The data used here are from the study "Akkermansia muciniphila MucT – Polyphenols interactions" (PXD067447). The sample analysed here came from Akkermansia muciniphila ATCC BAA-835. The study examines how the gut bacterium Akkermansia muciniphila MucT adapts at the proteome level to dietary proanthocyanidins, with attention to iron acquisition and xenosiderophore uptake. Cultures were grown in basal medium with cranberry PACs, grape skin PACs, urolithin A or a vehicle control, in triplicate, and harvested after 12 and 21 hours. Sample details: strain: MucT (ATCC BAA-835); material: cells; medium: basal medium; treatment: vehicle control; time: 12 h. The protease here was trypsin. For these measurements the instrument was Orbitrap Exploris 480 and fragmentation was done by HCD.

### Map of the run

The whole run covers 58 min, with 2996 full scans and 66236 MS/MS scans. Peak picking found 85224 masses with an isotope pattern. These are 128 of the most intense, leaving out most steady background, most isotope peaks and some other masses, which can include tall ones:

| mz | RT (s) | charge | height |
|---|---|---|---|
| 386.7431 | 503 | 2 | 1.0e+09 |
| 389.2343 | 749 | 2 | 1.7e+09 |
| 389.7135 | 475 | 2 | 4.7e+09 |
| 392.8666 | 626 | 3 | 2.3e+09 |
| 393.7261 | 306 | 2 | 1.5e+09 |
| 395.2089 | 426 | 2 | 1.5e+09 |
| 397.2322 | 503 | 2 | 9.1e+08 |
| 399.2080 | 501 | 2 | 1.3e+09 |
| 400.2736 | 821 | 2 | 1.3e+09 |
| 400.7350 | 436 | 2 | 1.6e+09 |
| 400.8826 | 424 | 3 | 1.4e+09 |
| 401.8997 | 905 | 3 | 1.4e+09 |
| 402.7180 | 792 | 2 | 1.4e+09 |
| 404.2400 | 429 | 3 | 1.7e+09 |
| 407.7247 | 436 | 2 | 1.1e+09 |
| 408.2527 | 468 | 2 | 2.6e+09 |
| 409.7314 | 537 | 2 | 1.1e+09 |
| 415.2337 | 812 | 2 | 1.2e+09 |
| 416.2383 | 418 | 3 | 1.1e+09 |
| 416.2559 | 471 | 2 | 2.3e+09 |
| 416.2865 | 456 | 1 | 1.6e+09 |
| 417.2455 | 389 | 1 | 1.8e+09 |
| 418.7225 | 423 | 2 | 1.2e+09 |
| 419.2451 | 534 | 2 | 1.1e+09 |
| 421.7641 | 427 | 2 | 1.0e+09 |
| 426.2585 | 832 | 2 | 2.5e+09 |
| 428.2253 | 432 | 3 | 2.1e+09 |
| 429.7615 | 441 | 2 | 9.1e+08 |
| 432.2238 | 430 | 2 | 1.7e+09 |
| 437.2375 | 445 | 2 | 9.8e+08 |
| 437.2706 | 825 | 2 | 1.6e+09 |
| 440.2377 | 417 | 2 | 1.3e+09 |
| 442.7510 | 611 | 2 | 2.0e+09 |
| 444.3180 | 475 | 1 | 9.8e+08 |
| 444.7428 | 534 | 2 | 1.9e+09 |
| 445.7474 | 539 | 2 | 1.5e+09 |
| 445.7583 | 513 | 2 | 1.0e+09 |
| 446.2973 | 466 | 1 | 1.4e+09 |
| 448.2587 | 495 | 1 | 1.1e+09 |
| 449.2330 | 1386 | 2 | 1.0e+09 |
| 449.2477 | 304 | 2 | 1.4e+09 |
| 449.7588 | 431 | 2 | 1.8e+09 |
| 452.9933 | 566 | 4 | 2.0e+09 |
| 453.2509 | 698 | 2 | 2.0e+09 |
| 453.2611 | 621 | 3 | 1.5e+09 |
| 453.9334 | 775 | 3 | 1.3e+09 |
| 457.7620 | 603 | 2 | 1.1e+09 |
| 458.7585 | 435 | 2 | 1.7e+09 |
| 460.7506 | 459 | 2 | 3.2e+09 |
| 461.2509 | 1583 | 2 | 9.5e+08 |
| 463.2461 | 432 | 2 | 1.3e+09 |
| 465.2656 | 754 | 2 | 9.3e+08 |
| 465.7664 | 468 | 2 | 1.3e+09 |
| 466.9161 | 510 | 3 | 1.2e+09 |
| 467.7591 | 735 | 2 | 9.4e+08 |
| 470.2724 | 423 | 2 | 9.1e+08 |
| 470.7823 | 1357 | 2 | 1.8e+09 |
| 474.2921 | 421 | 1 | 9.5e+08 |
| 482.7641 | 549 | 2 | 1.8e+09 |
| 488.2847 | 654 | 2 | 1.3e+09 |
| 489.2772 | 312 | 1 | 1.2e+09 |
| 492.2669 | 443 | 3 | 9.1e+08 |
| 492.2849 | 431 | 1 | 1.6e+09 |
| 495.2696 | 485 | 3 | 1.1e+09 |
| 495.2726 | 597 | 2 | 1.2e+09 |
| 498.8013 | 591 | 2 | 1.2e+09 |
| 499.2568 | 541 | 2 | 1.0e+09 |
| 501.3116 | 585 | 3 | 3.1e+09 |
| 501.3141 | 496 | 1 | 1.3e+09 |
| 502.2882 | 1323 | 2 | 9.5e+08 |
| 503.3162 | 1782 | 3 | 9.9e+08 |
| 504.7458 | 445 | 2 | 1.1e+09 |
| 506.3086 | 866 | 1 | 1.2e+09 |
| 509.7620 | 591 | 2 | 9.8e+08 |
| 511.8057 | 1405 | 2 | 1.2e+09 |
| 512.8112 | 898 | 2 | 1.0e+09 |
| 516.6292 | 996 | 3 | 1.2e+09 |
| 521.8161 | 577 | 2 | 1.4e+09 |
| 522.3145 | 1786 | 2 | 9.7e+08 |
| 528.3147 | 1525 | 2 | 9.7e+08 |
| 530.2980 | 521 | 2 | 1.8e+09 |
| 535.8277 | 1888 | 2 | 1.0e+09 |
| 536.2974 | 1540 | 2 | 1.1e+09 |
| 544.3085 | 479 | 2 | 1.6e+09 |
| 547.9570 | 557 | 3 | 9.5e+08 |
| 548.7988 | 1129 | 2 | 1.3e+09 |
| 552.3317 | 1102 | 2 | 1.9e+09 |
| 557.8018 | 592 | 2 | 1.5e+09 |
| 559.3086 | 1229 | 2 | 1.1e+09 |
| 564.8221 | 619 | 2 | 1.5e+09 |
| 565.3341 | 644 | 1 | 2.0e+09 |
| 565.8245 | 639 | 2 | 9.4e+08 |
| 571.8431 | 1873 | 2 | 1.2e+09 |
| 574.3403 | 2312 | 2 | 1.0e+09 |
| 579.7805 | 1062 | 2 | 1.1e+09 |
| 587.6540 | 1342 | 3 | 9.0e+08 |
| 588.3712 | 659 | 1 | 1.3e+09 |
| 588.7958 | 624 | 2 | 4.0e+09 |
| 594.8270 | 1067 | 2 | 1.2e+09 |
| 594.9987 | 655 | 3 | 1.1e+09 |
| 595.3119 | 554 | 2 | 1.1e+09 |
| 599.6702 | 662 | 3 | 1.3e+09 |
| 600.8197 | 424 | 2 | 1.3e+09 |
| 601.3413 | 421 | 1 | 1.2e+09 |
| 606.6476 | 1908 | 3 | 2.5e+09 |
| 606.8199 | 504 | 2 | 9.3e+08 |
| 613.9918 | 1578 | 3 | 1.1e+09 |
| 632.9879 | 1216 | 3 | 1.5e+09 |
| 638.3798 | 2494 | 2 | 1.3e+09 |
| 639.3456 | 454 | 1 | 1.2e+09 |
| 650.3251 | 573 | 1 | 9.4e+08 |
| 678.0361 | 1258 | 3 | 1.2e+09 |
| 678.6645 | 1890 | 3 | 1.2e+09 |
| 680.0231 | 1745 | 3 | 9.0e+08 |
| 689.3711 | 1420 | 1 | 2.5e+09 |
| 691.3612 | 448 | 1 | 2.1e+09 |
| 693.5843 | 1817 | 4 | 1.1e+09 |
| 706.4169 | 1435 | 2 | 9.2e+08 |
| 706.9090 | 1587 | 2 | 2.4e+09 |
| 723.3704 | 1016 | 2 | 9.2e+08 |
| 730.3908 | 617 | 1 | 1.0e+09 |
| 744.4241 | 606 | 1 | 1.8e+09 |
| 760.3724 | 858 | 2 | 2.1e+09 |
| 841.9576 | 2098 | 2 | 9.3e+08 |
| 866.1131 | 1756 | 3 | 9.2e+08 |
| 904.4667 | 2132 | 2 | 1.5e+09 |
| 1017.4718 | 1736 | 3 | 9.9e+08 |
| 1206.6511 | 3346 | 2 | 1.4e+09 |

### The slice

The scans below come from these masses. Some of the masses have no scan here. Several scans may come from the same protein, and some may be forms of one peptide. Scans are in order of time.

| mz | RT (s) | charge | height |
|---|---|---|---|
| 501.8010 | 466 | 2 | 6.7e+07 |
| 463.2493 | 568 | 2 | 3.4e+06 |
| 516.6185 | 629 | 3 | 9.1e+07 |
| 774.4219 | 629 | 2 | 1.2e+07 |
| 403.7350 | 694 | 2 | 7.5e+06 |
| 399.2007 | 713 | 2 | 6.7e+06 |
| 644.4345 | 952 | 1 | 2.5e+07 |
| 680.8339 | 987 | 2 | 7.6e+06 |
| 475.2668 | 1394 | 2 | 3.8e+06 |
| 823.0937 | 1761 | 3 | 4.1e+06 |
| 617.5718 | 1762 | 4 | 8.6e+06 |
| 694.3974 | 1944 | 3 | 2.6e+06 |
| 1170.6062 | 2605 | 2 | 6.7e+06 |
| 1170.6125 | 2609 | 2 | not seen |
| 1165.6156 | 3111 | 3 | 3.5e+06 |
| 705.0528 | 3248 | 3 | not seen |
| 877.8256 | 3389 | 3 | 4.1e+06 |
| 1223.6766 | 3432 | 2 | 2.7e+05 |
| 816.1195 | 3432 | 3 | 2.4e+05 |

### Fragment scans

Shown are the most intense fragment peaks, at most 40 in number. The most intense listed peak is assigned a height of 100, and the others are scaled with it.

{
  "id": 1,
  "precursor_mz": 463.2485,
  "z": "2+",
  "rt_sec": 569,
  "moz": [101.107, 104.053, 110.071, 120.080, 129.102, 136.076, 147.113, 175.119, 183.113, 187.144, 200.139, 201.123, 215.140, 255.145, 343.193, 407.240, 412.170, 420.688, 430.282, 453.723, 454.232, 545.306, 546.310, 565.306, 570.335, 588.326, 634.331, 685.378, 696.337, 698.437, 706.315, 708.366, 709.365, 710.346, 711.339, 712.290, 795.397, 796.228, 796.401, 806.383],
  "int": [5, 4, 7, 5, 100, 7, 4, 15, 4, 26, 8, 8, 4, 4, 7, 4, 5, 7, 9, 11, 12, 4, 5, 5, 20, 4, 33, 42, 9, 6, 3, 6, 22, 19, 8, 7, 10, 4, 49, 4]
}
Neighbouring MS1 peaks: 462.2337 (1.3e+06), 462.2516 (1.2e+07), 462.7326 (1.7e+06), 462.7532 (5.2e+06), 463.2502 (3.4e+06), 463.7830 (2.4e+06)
Peak annotations:
175.119	y1
634.331	y6
255.145	y2-NH3
101.107	a1
136.076	immonium Y
Top hit: KYGAAYPR
ID confidence: 0.90
Other possibilities: none close
Source protein: DNA topoisomerase (ATP-hydrolyzing) (Amuc_0128, B2ULS8)

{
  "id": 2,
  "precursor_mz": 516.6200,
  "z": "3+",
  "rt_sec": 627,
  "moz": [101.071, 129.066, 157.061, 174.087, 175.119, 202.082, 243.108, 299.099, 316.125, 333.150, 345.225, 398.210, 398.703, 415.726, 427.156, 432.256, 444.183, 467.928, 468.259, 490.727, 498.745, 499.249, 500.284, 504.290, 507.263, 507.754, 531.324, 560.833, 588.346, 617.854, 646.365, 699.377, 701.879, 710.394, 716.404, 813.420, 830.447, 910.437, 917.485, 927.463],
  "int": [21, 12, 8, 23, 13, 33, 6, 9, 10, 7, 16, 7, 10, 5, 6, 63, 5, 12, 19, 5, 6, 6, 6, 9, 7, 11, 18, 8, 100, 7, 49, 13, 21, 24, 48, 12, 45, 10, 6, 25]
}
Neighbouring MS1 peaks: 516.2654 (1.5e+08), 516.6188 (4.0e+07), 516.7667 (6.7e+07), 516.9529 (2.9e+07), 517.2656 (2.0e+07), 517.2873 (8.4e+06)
Peak annotations:
175.119	y1
500.284	y4
504.290	y8 2+
560.833	y9 2+
617.854	y10 2+
646.365	y11 2+
710.394	y12 2+
129.066	b2
701.879	y12-NH3 2+
101.071	a2
Top hit: GAQGNIITRHPVER
ID confidence: 0.99
Other possibilities: none close
Source protein: DNA topoisomerase (ATP-hydrolyzing) (Amuc_0128, B2ULS8)

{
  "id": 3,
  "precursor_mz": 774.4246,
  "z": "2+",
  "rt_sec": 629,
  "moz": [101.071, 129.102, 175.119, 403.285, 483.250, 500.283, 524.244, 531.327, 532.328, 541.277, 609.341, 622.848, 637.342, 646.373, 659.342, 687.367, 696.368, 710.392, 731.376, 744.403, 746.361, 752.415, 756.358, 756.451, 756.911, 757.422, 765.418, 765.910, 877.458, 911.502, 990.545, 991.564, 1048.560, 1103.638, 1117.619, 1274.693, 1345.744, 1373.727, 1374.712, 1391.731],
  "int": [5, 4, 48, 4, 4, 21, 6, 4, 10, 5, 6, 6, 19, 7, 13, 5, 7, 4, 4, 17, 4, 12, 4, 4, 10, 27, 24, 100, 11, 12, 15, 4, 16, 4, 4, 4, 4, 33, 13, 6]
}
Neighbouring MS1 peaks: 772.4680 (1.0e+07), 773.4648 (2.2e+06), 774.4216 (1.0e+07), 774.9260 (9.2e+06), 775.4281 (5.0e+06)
The same neutral mass as scan 2, at another charge and at about the same time. Recurring here: scan 2's y1, y4, y11 2+ and y12 2+.
Peak annotations:
175.119	y1
500.283	y4
637.342	y5
646.373	y11 2+
710.392	y12 2+
541.277	b6
911.502	b9
1048.560	b10
622.848	b12 2+
1373.727	b13
687.367	b13 2+
483.250	y4-NH3
877.458	y7-NH3
990.545	y8-NH3
1103.638	y9-NH3
609.341	y10-NH3 2+
1274.693	y11-NH3
524.244	b6-NH3
101.071	a2
765.418	precursor-H2O 2+
765.910	precursor-NH3 2+
Top hit: GAQGNIITRHPVER
ID confidence: 0.99
Other possibilities: none close
Source protein: DNA topoisomerase (ATP-hydrolyzing) (Amuc_0128, B2ULS8)

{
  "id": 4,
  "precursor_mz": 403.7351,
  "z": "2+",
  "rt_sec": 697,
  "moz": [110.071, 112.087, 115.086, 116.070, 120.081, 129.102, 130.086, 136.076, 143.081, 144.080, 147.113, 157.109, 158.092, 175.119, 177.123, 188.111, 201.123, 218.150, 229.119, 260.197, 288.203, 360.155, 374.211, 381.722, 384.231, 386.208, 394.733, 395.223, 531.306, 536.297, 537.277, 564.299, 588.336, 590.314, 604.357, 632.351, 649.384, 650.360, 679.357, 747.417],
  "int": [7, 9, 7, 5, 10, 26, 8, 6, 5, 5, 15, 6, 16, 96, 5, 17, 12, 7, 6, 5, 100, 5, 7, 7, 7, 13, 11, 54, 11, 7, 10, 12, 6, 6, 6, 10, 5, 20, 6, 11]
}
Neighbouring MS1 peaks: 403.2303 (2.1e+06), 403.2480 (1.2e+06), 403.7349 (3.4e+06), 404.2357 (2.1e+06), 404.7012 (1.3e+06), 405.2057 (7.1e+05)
Peak annotations:
175.119	y1
537.277	y5
650.360	y6
384.231	b4
531.306	b5
632.351	b6
157.109	y1-H2O
158.092	y1-NH3
604.357	a6
394.733	precursor-H2O 2+
395.223	precursor-NH3 2+
112.087	immonium R-NH3
120.081	immonium F
Top hit: RIGGFTR
ID confidence: 0.98
Other possibilities: none close
Source protein: DNA topoisomerase (ATP-hydrolyzing) (Amuc_0128, B2ULS8)

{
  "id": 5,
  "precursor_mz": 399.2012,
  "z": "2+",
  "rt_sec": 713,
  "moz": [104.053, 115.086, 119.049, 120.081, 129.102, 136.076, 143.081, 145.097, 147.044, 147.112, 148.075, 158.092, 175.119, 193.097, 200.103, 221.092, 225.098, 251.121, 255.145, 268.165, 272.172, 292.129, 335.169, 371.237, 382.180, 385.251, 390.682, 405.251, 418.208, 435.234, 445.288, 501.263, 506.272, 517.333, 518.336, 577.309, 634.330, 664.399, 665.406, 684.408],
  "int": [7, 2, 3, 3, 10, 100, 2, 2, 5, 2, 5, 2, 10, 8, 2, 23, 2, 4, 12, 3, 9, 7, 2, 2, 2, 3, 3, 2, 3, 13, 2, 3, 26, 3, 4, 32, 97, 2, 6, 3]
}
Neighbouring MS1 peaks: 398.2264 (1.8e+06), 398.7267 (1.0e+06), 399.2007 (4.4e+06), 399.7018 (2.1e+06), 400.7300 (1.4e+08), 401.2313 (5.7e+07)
Peak annotations:
175.119	y1
272.172	y2
435.234	y3
506.272	y4
577.309	y5
634.330	y6
221.092	b2
292.129	b3
158.092	y1-NH3
255.145	y2-NH3
418.208	y3-NH3
193.097	a2
115.086	AA-CO internal
143.081	AA internal
200.103	GAA internal
136.076	immonium Y
Top hit: YGAAYPR
ID confidence: 0.99
Other possibilities: none close
Source protein: DNA topoisomerase (ATP-hydrolyzing) (Amuc_0128, B2ULS8)

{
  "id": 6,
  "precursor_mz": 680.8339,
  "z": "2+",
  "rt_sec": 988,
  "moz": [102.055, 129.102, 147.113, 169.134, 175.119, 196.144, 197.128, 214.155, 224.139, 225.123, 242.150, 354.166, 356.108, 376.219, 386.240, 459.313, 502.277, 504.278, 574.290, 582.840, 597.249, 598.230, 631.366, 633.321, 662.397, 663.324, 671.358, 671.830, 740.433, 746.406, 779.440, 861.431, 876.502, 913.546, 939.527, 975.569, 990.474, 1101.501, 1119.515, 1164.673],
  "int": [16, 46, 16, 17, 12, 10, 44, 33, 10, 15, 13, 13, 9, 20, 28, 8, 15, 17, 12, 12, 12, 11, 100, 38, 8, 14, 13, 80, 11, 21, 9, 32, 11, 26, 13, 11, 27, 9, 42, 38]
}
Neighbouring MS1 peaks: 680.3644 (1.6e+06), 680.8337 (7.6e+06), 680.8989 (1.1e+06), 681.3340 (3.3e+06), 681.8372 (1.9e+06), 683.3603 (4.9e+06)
Peak annotations:
147.113	y1
376.219	y3
504.278	y4
633.321	y5
746.406	y6
861.431	y7
990.474	y8
1119.515	y9
242.150	b2
129.102	y1-H2O
1101.501	y9-H2O
224.139	b2-H2O
225.123	b2-NH3
354.166	b3-NH3
597.249	b5-H2O
598.230	b5-NH3
214.155	a2
671.830	precursor-H2O 2+
102.055	immonium E
Top hit: QLEEDIEQTQK
ID confidence: 0.99
Other possibilities: none close
Source protein: DNA topoisomerase (ATP-hydrolyzing) (Amuc_0128, B2ULS8)

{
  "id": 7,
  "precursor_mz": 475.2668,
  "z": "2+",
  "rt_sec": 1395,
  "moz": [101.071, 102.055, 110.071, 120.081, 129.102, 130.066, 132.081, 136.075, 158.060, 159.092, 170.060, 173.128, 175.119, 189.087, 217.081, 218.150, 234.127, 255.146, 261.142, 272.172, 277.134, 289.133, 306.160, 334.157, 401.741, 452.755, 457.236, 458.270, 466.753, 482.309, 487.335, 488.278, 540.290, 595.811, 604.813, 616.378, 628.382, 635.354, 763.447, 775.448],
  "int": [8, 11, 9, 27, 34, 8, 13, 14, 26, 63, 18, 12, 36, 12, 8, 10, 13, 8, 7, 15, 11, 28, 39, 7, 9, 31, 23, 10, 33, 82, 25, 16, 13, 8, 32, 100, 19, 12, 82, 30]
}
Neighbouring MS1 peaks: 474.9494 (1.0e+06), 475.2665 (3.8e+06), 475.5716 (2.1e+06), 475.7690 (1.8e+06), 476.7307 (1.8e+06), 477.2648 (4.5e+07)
Peak annotations:
487.335	y4
616.378	y5
763.447	y6
334.157	b2
129.102	y1-H2O
306.160	a2
466.753	precursor-NH3 2+
102.055	immonium E
120.081	immonium F
159.092	immonium W
Top hit: WFEALRK
ID confidence: 0.95
Other possibilities: none close
Source protein: DNA topoisomerase (ATP-hydrolyzing) (Amuc_0128, B2ULS8)

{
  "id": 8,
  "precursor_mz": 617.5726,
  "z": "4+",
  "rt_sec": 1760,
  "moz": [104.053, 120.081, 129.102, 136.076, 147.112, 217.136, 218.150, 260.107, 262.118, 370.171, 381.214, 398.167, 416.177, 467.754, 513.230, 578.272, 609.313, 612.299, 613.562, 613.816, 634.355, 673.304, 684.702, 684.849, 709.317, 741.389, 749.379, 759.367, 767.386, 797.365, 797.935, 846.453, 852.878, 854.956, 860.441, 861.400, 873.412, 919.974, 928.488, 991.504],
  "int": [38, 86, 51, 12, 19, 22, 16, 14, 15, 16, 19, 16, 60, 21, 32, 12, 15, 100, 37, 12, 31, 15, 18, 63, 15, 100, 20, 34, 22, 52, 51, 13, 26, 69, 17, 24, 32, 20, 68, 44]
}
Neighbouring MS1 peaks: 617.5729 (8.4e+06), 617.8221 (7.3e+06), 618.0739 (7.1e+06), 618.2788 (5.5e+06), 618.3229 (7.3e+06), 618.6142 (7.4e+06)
Peak annotations:
147.112	y1
218.150	y2
381.214	y3
634.355	y6
749.379	y7
467.754	y9 2+
684.849	y12 2+
741.389	y13 2+
797.935	y14 2+
854.956	y15 2+
928.488	y16 2+
684.702	y18 3+
416.177	b4
513.230	b5
612.299	b6
759.367	b7
873.412	b8
767.386	b13 2+
129.102	y1-H2O
919.974	y16-NH3 2+
398.167	b4-H2O
262.118	FN internal
120.081	immonium F
136.076	immonium Y
Top hit: KGDDPVFNLIYRDGKDGPVYAK
ID confidence: 0.99
Other possibilities: none close
Source protein: DNA topoisomerase (ATP-hydrolyzing) (Amuc_0128, B2ULS8)

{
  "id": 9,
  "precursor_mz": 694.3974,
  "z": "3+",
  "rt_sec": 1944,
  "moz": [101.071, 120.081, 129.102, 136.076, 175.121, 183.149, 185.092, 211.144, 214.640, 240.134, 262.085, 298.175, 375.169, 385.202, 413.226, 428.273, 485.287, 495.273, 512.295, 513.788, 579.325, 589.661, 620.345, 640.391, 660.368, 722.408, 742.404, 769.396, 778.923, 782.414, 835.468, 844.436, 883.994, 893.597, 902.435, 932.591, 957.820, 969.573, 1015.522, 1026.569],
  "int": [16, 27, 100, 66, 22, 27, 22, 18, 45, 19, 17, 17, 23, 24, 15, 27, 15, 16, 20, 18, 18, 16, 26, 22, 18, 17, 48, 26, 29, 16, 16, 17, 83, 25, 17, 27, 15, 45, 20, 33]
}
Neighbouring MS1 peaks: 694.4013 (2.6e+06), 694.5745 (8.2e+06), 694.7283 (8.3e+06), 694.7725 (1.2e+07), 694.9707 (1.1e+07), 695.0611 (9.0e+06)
Peak annotations:
932.591	y8
129.102	y1-H2O
101.071	immonium Q
120.081	immonium F
136.076	immonium Y
Top hit: IQDKFFAGKNPLYISVIK
ID confidence: 0.60
Other possibilities: none close
Source protein: DNA topoisomerase (ATP-hydrolyzing) (Amuc_0128, B2ULS8), if the peptide is right

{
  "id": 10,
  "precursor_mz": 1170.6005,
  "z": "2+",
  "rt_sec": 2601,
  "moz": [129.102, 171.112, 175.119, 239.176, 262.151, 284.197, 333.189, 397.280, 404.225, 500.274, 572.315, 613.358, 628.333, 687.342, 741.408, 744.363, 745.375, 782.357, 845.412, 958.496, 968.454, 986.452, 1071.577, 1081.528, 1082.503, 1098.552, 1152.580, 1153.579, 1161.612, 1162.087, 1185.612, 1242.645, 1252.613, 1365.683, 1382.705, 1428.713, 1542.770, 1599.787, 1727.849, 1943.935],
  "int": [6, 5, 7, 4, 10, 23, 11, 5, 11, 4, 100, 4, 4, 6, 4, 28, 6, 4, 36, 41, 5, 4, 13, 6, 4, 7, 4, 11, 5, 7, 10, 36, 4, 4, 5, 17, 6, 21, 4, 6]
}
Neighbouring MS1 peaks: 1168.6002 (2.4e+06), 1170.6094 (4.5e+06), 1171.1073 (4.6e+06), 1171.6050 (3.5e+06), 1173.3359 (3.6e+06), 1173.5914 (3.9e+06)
Peak annotations:
175.119	y1
262.151	y2
333.189	y3
404.225	y4
572.315	y6
687.342	y7
744.363	y8
845.412	y9
958.496	y10
1071.577	y11
1185.612	y12
1242.645	y13
1428.713	y14
1542.770	y15
1599.787	y16
1727.849	y17
1943.935	y19
171.112	b2
284.197	b3
397.280	b4
613.358	b6
741.408	b7
1098.552	b10
1382.705	b13
1081.528	b10-NH3
1365.683	b13-NH3
1162.087	precursor-NH3 2+
Top hit: GLLIDTQGNWGNILTGDPAAASR
ID confidence: 0.99
Other possibilities: none close
Source protein: DNA topoisomerase (ATP-hydrolyzing) (Amuc_0128, B2ULS8)

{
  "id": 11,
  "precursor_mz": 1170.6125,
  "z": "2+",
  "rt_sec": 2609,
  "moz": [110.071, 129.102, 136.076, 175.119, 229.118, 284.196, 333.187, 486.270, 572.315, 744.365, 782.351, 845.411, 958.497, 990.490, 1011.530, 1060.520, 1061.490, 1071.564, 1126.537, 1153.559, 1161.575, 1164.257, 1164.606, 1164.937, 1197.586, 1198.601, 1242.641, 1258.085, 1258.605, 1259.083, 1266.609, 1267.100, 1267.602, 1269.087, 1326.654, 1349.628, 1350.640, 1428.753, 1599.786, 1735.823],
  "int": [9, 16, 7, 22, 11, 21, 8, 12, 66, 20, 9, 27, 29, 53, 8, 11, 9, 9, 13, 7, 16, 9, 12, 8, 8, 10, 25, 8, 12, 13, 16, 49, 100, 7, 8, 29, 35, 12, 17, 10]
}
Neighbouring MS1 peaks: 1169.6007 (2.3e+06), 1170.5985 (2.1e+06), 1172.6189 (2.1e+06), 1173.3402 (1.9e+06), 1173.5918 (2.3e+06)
Same precursor as scan 10 and at about the same time. The peaks in common include scan 10's y1, y3, y6, y8, y9, y10, y13 and y16.
Peak annotations:
175.119	y1
333.187	y3
572.315	y6
744.365	y8
845.411	y9
958.497	y10
1242.641	y13
1599.786	y16
284.196	b3
Top hit: GLLIDTQGNWGNILTGDPAAASR
ID confidence: 0.90
Other possibilities: none close
Source protein: DNA topoisomerase (ATP-hydrolyzing) (Amuc_0128, B2ULS8)

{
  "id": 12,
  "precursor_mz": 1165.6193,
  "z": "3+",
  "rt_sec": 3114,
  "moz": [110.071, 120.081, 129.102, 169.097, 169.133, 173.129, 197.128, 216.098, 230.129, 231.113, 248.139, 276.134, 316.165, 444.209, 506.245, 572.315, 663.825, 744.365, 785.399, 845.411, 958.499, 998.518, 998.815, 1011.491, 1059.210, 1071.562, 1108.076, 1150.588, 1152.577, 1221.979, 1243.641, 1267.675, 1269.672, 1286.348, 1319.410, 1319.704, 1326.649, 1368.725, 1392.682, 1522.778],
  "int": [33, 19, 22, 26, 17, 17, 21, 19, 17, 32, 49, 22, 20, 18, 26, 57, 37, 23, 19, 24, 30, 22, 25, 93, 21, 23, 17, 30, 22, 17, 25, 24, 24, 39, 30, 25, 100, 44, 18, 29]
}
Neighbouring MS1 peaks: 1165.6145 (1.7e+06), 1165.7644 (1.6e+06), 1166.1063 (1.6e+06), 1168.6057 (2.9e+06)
Peak annotations:
572.315	y6
744.365	y8
845.411	y9
958.499	y10
1243.641	y13
316.165	y3-NH3
173.129	a2
Top hit: SIADALVGLGQKGLLIDTQGNWGN[Deamidated]ILTGDPAAASR at M+1
ID confidence: 0.55
Other possibilities: none close
Source protein: DNA topoisomerase (ATP-hydrolyzing) (Amuc_0128, B2ULS8), if the peptide is right

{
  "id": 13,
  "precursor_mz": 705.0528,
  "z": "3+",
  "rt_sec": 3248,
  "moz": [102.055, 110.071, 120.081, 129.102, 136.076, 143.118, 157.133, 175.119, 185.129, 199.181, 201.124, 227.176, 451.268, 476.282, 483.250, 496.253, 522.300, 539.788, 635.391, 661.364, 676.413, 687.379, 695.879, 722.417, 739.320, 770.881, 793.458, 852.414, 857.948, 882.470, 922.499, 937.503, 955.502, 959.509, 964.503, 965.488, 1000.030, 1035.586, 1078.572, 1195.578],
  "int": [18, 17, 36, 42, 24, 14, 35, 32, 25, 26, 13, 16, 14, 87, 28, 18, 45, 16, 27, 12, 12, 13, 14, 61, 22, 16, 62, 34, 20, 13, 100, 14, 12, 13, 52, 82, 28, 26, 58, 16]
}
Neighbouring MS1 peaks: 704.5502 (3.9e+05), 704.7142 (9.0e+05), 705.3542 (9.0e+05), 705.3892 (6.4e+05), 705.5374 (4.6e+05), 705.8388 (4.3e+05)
Peak annotations:
175.119	y1
451.268	y3
522.300	y4
635.391	y5
722.417	y6
793.458	y7
922.499	y8
1035.586	y9
227.176	b2
965.488	b8
483.250	b8 2+
1078.572	b9
539.788	b9 2+
687.379	y12-H2O 2+
199.181	a2
157.133	IA-CO internal
185.129	IA internal
201.124	SI internal
739.320	PHNFNE internal
102.055	immonium E
110.071	immonium H
120.081	immonium F
136.076	immonium Y
Top hit: ILPHNFNELIEASIAYLR
ID confidence: 0.99
Other possibilities: none close
Source protein: DNA topoisomerase (ATP-hydrolyzing) (Amuc_0128, B2ULS8)

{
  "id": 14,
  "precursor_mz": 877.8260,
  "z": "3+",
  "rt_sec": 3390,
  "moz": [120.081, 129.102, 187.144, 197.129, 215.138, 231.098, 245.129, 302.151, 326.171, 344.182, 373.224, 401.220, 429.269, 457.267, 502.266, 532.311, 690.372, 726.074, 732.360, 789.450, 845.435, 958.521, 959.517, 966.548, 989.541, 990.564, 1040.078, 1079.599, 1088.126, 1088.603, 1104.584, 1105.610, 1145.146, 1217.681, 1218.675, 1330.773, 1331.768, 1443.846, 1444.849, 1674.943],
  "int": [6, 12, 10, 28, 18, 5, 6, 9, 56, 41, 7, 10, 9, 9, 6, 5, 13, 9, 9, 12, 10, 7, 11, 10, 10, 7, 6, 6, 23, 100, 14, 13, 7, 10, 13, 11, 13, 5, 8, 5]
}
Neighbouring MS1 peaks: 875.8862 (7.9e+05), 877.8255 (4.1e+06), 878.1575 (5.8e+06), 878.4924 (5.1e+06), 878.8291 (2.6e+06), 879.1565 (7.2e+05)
Peak annotations:
532.311	y5
690.372	y7
789.450	y8
1104.584	y11
1217.681	y12
1330.773	y13
1443.846	y14
215.138	b2
344.182	b3
457.267	b4
958.521	b9
129.102	y1-H2O
1079.599	y21-NH3 2+
197.129	b2-H2O
326.171	b3-H2O
187.144	a2
429.269	a4
231.098	TE internal
245.129	PF internal
302.151	PFG internal
401.220	PFGV internal
502.266	PFGVT internal
120.081	immonium F
1218.675	y12 isotope
1331.768	y13 isotope
1444.849	y14 isotope
Top hit: ITEIPFGVTTEILIDSIVSAAEKGK
ID confidence: 0.45
Other possibilities: ITEIPFGVTTELLIDSIVSAAEKGK - 0.45
Source protein: DNA topoisomerase (ATP-hydrolyzing) (Amuc_0128, B2ULS8)

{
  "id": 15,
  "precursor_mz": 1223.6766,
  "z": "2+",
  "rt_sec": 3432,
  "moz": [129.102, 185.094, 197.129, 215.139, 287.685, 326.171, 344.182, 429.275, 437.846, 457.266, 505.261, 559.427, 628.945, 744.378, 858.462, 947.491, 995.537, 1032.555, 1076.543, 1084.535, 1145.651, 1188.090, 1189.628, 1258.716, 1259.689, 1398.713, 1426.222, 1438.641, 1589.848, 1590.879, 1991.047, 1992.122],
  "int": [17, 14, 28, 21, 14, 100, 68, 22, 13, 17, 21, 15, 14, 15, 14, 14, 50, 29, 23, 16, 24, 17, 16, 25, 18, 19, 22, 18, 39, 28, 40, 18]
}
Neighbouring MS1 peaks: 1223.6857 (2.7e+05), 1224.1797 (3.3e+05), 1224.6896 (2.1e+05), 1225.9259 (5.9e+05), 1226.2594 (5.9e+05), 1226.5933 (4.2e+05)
Peak annotations:
505.261	y5
1032.555	y10
1145.651	y11
1258.716	y12
1589.848	y15
995.537	y19 2+
215.139	b2
344.182	b3
457.266	b4
129.102	y1-H2O
197.129	b2-H2O
326.171	b3-H2O
Top hit: ITEIPFGVTTEILIDSIVSAAEK
ID confidence: 0.45
Other possibilities: ITEIPFGVTTELLIDSIVSAAEK - 0.45
Source protein: DNA topoisomerase (ATP-hydrolyzing) (Amuc_0128, B2ULS8)

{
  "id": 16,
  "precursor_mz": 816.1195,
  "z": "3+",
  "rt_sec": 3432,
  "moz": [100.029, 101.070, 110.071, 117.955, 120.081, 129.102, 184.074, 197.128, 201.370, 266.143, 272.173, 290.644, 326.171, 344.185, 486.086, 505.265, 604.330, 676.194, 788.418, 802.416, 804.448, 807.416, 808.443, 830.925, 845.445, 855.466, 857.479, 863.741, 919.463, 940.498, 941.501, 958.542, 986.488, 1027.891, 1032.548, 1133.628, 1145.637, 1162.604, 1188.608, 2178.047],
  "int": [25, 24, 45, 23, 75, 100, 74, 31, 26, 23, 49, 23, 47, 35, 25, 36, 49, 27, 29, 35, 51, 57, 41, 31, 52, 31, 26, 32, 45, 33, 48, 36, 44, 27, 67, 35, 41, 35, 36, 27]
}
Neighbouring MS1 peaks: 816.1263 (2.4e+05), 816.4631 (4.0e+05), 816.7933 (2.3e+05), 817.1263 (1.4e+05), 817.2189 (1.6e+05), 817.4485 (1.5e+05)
Peak annotations:
505.265	y5
604.330	y6
804.448	y8
919.463	y9
1032.548	y10
1145.637	y11
344.185	b3
857.479	b8
958.542	b9
1188.608	b11
129.102	y1-H2O
197.128	b2-H2O
326.171	b3-H2O
940.498	b9-H2O
120.081	immonium F
Top hit: ITEIPFGVTTEILIDSIVSAAEK
ID confidence: 0.45
Other possibilities: ITEIPFGVTTELLIDSIVSAAEK - 0.45
Source protein: DNA topoisomerase (ATP-hydrolyzing) (Amuc_0128, B2ULS8)

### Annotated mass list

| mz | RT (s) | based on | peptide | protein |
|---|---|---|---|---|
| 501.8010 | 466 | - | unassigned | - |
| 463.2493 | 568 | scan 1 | KYGAAYPR | DNA topoisomerase (ATP-hydrolyzing) (B2ULS8) |
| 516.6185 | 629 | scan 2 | GAQGNIITRHPVER | DNA topoisomerase (ATP-hydrolyzing) (B2ULS8) |
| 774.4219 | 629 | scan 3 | GAQGNIITRHPVER | DNA topoisomerase (ATP-hydrolyzing) (B2ULS8) |
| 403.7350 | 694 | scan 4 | RIGGFTR | DNA topoisomerase (ATP-hydrolyzing) (B2ULS8) |
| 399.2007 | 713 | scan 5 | YGAAYPR | DNA topoisomerase (ATP-hydrolyzing) (B2ULS8) |
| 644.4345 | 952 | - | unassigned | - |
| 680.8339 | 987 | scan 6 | QLEEDIEQTQK | DNA topoisomerase (ATP-hydrolyzing) (B2ULS8) |
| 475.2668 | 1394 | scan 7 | WFEALRK | DNA topoisomerase (ATP-hydrolyzing) (B2ULS8) |
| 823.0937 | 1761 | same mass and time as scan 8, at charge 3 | KGDDPVFNLIYRDGKDGPVYAK | DNA topoisomerase (ATP-hydrolyzing) (B2ULS8) |
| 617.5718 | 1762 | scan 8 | KGDDPVFNLIYRDGKDGPVYAK | DNA topoisomerase (ATP-hydrolyzing) (B2ULS8) |
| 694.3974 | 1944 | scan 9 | IQDKFFAGKNPLYISVIK (uncertain) | DNA topoisomerase (ATP-hydrolyzing) (B2ULS8), if the peptide is right |
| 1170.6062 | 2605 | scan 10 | GLLIDTQGNWGNILTGDPAAASR | DNA topoisomerase (ATP-hydrolyzing) (B2ULS8) |
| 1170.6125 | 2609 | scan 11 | GLLIDTQGNWGNILTGDPAAASR | DNA topoisomerase (ATP-hydrolyzing) (B2ULS8) |
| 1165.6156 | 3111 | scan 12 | SIADALVGLGQKGLLIDTQGNWGN[Deamidated]ILTGDPAAASR at M+1 (uncertain) | DNA topoisomerase (ATP-hydrolyzing) (B2ULS8), if the peptide is right |
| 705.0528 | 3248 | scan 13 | ILPHNFNELIEASIAYLR | DNA topoisomerase (ATP-hydrolyzing) (B2ULS8) |
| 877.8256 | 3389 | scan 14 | ITEIPFGVTTEILIDSIVSAAEKGK (I or L uncertain) | DNA topoisomerase (ATP-hydrolyzing) (B2ULS8) |
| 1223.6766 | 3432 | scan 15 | ITEIPFGVTTEILIDSIVSAAEK (I or L uncertain) | DNA topoisomerase (ATP-hydrolyzing) (B2ULS8) |
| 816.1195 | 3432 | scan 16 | ITEIPFGVTTEILIDSIVSAAEK (I or L uncertain) | DNA topoisomerase (ATP-hydrolyzing) (B2ULS8) |

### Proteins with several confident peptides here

- Scans 1, 2, 3, 4, 5, 6, 7, 8, 10, 11, 13, 14, 15 and 16: 11 peptides of DNA topoisomerase (ATP-hydrolyzing) (Amuc_0128, B2ULS8). These scans cover residues 77-99, 158-175, 222-246, 412-422, 434-448, 529-550, 553-559 and 619-632 of its 697 residues. Scans 9 and 12 may belong here too.